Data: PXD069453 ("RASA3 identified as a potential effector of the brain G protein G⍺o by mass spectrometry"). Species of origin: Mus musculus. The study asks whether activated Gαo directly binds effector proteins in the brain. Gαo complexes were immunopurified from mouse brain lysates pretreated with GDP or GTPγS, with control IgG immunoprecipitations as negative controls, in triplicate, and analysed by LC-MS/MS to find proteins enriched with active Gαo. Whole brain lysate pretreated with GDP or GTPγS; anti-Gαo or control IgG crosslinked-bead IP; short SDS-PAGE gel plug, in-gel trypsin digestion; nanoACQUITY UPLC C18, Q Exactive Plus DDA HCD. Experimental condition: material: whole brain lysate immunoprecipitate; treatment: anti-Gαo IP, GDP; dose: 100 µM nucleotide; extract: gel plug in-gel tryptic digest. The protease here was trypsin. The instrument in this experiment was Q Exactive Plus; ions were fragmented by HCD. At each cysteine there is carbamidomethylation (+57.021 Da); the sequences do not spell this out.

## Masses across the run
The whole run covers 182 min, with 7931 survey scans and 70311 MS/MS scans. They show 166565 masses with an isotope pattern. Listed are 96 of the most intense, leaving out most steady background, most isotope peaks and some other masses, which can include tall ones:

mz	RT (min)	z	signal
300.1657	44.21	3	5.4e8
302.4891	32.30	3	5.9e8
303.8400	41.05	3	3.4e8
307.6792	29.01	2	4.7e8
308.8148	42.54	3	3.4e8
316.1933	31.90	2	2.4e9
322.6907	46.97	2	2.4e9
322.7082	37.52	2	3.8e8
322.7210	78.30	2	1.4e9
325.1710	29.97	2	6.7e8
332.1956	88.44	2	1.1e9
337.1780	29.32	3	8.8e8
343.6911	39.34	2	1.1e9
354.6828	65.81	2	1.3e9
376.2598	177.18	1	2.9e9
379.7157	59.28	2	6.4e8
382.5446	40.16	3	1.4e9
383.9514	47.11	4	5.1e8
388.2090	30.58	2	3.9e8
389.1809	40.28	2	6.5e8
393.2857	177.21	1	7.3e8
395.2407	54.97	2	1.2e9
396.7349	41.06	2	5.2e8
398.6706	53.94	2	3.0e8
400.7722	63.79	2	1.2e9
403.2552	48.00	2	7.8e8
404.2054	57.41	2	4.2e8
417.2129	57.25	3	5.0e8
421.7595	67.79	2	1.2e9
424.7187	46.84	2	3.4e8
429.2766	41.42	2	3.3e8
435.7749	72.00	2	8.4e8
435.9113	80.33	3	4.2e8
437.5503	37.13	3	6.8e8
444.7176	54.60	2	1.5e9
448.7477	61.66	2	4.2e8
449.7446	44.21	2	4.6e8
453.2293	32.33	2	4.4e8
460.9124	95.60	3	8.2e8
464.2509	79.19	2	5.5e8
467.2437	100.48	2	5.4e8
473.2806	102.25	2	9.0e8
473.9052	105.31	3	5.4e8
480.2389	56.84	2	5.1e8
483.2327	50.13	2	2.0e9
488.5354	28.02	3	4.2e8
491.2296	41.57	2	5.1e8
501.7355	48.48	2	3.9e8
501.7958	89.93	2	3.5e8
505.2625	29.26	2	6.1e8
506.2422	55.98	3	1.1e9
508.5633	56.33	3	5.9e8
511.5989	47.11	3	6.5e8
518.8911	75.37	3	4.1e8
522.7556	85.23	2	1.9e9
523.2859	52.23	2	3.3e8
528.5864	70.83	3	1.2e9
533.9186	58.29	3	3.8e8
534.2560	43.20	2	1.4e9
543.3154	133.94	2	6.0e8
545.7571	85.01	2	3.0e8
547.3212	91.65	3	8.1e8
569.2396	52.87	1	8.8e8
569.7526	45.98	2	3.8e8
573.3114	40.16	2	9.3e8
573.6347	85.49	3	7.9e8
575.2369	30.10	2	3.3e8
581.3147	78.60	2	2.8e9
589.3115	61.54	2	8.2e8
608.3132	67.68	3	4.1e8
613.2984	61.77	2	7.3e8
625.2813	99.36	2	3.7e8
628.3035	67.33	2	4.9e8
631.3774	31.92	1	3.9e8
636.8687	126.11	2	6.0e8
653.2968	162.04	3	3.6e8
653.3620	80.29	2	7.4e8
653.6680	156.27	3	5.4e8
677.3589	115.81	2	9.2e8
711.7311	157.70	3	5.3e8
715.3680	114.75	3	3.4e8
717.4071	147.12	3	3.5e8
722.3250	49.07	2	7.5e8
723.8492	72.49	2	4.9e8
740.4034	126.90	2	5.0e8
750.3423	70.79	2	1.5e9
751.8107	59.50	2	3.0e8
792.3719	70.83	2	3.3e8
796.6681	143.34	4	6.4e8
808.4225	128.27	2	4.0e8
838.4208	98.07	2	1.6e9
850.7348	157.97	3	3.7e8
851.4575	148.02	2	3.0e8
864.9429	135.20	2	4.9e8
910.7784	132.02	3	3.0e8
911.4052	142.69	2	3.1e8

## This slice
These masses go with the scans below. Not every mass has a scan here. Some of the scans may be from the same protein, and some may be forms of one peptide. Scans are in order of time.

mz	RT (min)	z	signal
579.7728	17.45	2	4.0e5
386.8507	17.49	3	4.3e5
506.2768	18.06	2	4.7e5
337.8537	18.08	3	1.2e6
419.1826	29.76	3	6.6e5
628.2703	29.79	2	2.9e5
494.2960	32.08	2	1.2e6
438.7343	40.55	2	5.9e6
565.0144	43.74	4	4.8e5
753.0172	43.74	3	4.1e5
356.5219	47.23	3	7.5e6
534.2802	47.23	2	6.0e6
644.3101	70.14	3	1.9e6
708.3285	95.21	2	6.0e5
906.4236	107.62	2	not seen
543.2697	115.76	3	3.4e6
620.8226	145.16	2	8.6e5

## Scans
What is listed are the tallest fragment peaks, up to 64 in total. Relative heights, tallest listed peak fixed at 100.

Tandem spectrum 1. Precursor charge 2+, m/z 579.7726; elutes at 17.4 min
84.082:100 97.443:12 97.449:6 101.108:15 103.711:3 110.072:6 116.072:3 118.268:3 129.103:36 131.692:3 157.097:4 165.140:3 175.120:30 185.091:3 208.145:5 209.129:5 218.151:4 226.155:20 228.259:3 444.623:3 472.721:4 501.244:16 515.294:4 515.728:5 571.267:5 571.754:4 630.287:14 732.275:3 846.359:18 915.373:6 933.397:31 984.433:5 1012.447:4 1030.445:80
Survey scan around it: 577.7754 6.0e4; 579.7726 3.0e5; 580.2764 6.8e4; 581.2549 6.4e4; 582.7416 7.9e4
Candidate: KPSSEEGGPDR
Probability correct: 0.99
Annotated peaks: 84.082: K-NH3 immonium, 1030.445: y10, 933.397: y9, 175.120: y1, 226.155: b2, 846.359: y8, 501.244: y5, 101.108: a1, 630.287: y6, 209.129: b2-NH3, 515.728: y10(2+), 571.267: prec-NH3(2+), 984.433: b10, 208.145: b2-H2O, 157.097: PS-CO internal, 1012.447: y10-H2O, 185.091: PS internal

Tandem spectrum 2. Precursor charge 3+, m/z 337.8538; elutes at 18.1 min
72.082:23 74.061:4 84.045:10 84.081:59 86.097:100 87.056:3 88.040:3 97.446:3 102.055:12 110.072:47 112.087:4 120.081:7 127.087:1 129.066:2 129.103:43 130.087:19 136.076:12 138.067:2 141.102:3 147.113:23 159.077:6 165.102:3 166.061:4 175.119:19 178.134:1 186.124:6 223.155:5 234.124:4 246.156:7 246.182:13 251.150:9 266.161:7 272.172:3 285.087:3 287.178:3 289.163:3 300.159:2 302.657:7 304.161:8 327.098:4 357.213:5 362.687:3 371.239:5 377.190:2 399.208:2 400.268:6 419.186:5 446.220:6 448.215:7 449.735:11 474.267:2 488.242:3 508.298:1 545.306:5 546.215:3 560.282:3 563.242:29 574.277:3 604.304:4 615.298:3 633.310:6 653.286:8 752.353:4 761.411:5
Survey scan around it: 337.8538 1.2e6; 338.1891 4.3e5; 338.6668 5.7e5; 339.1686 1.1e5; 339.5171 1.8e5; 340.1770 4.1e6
Candidate: LHKEEEVK
Probability correct: 0.99
Annotated peaks: 86.097: L/I immonium, 84.081: K-NH3 immonium, 110.072: H immonium, 129.103: y1-H2O, 147.113: y1, 72.082: V immonium, 130.087: y1-NH3, 246.182: y2, 102.055: E immonium, 449.735: y7(2+), 84.045: E-H2O immonium, 251.150: b2, 266.161: HK internal, 633.310: y5, 761.411: y6, 223.155: a2, 357.213: y3-H2O, 74.061: y1(2+), 615.298: y5-H2O, 300.159: y7(3+)

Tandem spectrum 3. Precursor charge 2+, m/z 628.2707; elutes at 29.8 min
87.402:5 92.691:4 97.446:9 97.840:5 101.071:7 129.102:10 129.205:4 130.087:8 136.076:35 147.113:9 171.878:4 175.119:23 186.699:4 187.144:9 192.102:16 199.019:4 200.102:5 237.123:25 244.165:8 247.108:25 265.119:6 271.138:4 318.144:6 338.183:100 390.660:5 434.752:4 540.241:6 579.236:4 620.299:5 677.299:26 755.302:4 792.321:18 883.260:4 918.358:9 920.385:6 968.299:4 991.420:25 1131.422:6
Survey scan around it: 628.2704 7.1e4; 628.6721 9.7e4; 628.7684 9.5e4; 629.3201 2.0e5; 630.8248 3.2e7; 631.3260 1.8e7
Candidate: YTAQDHSDYR
Probability correct: 0.99
Annotated peaks: 338.183: y2, 136.076: Y immonium, 677.299: y5, 237.123: a2, 991.420: y8, 247.108: b2-H2O, 175.119: y1, 792.321: y6, 918.358: b8, 101.071: Q immonium, 318.144: b3-H2O, 265.119: b2, 920.385: y7, 540.241: y4, 200.102: AQ internal, 579.236: b5

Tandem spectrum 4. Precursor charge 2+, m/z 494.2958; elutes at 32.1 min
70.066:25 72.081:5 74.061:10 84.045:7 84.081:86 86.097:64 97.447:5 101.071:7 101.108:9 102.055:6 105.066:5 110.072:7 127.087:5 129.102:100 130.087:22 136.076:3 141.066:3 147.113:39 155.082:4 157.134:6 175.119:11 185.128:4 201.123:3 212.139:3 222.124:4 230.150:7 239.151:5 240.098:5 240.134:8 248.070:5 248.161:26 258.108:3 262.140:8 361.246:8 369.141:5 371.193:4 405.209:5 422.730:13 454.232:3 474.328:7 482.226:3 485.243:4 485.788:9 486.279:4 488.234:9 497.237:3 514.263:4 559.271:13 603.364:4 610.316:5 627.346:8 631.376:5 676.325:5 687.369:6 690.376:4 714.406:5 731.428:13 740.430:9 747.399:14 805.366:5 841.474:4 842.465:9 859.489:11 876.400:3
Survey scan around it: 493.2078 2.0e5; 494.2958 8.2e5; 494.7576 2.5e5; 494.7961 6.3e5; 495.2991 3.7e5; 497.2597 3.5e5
Candidate: KQQEILTK
Probability correct: 0.99
Annotated peaks: 129.102: y1-H2O, 84.081: K-NH3 immonium, 86.097: L/I immonium, 147.113: y1, 248.161: y2, 130.087: y1-NH3, 731.428: y6, 859.489: y7, 74.061: T immonium, 101.108: a1, 485.788: prec-NH3(2+), 740.430: b6, 842.465: y7-NH3, 361.246: y3, 627.346: b5, 240.134: b2-NH3, 101.071: Q immonium, 84.045: E-H2O immonium, 474.328: y4, 230.150: y2-H2O, 102.055: E immonium, 239.151: b2-H2O, 610.316: b5-NH3, 714.406: y6-NH3, 603.364: y5, 514.263: b4, 841.474: b7, 371.193: QEI internal, 497.237: b4-NH3

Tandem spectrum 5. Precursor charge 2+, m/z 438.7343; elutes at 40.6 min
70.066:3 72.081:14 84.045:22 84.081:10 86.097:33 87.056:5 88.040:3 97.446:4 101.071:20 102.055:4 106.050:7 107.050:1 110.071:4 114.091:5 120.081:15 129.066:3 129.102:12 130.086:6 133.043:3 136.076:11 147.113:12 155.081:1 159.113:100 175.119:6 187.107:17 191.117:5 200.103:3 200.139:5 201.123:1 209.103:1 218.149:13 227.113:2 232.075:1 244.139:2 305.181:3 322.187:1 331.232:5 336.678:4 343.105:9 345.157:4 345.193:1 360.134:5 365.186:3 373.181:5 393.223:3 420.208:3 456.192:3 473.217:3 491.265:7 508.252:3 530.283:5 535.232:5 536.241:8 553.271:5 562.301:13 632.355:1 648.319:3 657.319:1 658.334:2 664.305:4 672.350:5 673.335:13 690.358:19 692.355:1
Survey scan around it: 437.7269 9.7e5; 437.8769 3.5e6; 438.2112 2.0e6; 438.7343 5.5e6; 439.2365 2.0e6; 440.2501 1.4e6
Candidate: SVQACLAK
Probability correct: 0.99
Annotated peaks: 159.113: a2, 86.097: L/I immonium, 84.045: Q-NH3 immonium, 101.071: Q immonium, 690.358: y6, 187.107: b2, 72.081: V immonium, 673.335: y6-NH3, 562.301: y5, 218.149: y2, 129.102: y1-H2O, 147.113: y1, 84.081: K-NH3 immonium, 491.265: y4, 130.086: y1-NH3, 331.232: y3, 360.134: QAC internal, 200.139: y2-H2O, 345.157: ACL internal, 200.103: QA internal, 133.043: C(cam) immonium, 473.217: QACL internal, 201.123: y2-NH3, 232.075: AC internal

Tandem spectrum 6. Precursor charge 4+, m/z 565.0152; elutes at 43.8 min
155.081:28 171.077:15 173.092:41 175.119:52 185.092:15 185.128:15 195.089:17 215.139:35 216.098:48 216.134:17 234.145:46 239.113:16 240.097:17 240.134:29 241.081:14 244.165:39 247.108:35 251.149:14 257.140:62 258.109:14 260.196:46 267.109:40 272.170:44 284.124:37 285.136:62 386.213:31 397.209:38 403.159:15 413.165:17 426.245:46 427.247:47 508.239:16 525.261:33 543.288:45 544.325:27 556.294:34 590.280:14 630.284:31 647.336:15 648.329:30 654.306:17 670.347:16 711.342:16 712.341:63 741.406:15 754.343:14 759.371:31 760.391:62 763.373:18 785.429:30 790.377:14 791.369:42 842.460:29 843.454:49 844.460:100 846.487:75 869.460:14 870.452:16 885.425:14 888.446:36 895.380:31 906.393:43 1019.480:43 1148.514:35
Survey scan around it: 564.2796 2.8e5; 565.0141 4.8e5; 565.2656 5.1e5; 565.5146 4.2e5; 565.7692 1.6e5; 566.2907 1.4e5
Candidate: FKQTTGSGSSQELDHEQYSK
Probability correct: 0.90
Annotated peaks: 234.145: y2, 906.393: y7, 1019.480: y8, 791.369: y6, 397.209: y3, 1148.514: y9, 525.261: y4, 630.284: y10-NH3(2+), 386.213: b3-H2O, 216.134: y2-H2O, 654.306: y5, 508.239: y4-NH3, 754.343: y13(2+), 790.377: b8-NH3

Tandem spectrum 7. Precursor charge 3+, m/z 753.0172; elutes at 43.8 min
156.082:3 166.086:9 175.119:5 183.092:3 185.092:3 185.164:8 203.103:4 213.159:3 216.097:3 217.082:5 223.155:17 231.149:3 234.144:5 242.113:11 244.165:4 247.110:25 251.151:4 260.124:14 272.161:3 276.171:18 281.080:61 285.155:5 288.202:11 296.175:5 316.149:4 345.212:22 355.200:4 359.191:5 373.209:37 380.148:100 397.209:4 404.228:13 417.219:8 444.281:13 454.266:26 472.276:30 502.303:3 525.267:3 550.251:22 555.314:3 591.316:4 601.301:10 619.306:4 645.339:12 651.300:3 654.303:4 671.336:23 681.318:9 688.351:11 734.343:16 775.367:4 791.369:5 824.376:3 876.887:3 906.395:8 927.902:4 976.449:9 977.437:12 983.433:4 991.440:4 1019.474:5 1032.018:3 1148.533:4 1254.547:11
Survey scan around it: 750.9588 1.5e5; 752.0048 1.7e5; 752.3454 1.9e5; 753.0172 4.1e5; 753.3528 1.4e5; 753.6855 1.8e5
The same neutral mass as scan 6, at another charge and at about the same time. Recurring here: scan 6's y2, y3, y4, y5, y6, y7, y8 and y9.
Candidate: FKQTTGSGSSQELDHEQYSK
Probability correct: 0.90
Annotated peaks: 276.171: b2, 404.228: b3, 645.339: b6-H2O, 906.395: y7, 791.369: y6, 1019.474: y8, 234.144: y2, 1148.533: y9, 654.303: y5, 991.440: y18(2+), 397.209: y3, 876.887: y16(2+), 525.267: y4

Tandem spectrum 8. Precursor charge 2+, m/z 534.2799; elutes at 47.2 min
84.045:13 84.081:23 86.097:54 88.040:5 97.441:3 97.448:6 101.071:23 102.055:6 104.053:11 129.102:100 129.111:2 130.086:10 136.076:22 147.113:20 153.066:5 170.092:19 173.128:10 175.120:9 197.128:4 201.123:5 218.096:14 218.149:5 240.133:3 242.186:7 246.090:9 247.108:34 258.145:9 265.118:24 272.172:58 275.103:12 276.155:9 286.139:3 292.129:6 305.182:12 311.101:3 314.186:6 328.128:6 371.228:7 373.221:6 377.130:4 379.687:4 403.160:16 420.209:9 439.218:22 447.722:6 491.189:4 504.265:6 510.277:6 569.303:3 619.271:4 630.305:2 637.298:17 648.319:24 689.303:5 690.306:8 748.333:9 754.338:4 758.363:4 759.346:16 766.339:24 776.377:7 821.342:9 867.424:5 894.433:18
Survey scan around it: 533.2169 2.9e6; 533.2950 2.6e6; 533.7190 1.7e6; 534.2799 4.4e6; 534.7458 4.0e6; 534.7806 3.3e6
Candidate: SLDEIHPTR
Probability correct: 0.90
Annotated peaks: 86.097: L/I immonium, 84.045: E-H2O immonium, 173.128: a2, 175.120: y1, 373.221: y3, 510.277: y4, 102.055: E immonium, 867.424: y7, 201.123: b2, 88.040: D immonium

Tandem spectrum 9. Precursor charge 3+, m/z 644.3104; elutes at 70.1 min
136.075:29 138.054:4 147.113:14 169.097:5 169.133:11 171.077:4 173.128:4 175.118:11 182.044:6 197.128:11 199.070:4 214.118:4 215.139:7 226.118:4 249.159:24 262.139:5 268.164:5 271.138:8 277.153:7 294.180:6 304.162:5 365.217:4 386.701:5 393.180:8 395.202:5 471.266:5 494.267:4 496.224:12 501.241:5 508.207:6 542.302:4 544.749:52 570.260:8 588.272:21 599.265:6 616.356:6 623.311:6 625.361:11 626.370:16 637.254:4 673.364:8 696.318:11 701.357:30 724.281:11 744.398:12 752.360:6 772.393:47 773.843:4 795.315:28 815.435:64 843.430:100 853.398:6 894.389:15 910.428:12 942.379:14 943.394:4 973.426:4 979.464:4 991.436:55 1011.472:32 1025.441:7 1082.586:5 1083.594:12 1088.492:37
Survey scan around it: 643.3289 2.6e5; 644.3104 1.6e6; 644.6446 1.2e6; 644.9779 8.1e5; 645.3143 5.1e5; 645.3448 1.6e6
Candidate: RQSESIAAPPVASEDMDK
Probability correct: 0.99
Annotated peaks: 843.430: b8, 815.435: a8, 991.436: y9, 544.749: y10(2+), 772.393: b7, 1088.492: y10, 701.357: b6, 795.315: y7, 588.272: b5, 894.389: y8, 147.113: y1, 744.398: a7, 496.224: y9(2+), 724.281: y6, 197.128: PV internal, 169.133: PV-CO internal, 570.260: b5-H2O, 393.180: y3, 673.364: a6, 294.180: PPV internal, 508.207: y4, 599.265: PVASED internal, 386.701: b7(2+), 501.241: b4, 262.139: y2, 169.097: AP internal, 268.164: PVA internal, 973.426: y9-H2O, 637.254: y5, 365.217: APPV internal

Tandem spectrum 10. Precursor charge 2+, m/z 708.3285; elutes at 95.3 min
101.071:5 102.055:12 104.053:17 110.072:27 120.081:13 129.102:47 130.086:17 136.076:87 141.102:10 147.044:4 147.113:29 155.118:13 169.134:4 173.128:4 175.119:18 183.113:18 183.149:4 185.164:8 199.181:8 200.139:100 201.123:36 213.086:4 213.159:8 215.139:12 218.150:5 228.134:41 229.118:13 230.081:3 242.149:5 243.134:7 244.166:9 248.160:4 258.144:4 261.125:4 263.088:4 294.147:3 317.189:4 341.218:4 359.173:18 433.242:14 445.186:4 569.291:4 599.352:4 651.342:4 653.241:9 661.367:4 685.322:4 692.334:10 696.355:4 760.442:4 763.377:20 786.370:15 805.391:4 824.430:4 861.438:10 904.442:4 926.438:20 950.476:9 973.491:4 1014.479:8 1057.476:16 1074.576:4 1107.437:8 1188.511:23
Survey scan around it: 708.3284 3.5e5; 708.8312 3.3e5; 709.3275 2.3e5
Candidate: NIMMYACVNATK
Probability correct: 0.99
Annotated peaks: 200.139: a2, 136.076: Y immonium, 129.102: y1-H2O, 228.134: b2, 147.113: y1, 1188.511: y10, 763.377: y7, 926.438: y8, 359.173: b3, 104.053: M immonium, 130.086: y1-NH3, 1057.476: y9, 433.242: y4, 692.334: y6, 445.186: ACVN internal, 263.088: MM internal, 248.160: y2

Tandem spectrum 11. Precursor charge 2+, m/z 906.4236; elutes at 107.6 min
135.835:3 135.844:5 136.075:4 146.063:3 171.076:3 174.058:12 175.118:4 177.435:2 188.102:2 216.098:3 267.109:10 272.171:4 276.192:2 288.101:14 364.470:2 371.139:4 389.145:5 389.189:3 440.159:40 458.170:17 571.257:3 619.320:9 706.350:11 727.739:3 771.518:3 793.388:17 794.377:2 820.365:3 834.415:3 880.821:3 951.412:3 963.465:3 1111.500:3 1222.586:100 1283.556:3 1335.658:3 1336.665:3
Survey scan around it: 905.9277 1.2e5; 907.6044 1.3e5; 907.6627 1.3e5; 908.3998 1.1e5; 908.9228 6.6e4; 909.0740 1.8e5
Candidate: unidentified

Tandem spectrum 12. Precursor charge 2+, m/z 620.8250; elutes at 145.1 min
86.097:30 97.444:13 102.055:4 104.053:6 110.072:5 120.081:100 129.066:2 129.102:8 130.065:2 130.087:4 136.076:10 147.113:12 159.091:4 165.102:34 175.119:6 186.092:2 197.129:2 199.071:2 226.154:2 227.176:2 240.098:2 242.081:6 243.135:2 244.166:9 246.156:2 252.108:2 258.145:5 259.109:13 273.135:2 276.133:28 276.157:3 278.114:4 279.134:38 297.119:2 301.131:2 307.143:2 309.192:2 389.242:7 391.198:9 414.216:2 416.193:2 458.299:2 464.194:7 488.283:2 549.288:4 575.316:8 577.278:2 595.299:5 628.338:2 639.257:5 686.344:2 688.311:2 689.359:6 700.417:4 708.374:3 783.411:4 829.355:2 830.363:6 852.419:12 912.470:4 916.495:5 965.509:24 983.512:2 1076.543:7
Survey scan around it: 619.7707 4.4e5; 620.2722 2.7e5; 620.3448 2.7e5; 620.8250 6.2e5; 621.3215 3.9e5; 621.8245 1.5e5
Candidate: FQLYNWLEK
Probability correct: 0.90
Annotated peaks: 120.081: F immonium, 86.097: L/I immonium, 276.133: b2, 965.509: y7, 259.109: b2-NH3, 852.419: b6, 147.113: y1, 136.076: Y immonium, 391.198: LYN internal, 129.102: y1-H2O, 575.316: y4, 389.242: y3, 1076.543: y8-NH3, 464.194: YNW internal, 689.359: y5, 258.145: y2-H2O, 130.087: y1-NH3, 159.091: W immonium, 278.114: YN internal, 102.055: E immonium, 276.157: y2, 577.278: LYNW internal, 301.131: NW internal, 414.216: NWL internal, 273.135: NW-CO internal, 243.135: LE internal

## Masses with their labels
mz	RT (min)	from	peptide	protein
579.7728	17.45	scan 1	KPSSEEGGPDR	Rims1
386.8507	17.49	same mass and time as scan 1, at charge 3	KPSSEEGGPDR	Rims1
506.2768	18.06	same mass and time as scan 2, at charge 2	LHKEEEVK	Iars1
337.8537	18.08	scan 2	LHKEEEVK	Iars1
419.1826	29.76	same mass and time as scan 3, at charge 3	YTAQDHSDYR	Arhgef9
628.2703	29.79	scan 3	YTAQDHSDYR	Arhgef9
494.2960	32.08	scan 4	KQQEILTK	Rims1 (or a close relative)
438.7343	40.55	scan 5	SVQACLAK	Dmxl2
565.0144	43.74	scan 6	FKQTTGSGSSQELDHEQYSK	Rims1
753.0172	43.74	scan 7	FKQTTGSGSSQELDHEQYSK	Rims1
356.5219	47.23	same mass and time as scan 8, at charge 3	SLDEIHPTR	Rims1
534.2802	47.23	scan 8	SLDEIHPTR	Rims1
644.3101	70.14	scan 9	RQSESIAAPPVASEDMDK	Dmxl2
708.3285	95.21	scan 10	NIMMYACVNATK	Dmxl2
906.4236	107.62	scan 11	not assigned	-
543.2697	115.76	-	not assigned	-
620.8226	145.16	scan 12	FQLYNWLEK	Dmxl2

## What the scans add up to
- Scans 1, 4, 6, 7 and 8: 4 peptides of Regulating synaptic membrane exocytosis protein 1 (Rims1, Q99NE5). These scans cover residues 93-103, 190-197, 812-820 and 1073-1092 of its 1463 residues. 1 of the peptides could also come from a close relative.
- Scans 5, 9, 10 and 12: 4 peptides of DmX-like protein 2 (Dmxl2, Q8BPN8). These scans cover residues 561-572, 917-924, 2066-2074 and 2392-2409 of its 3032 residues.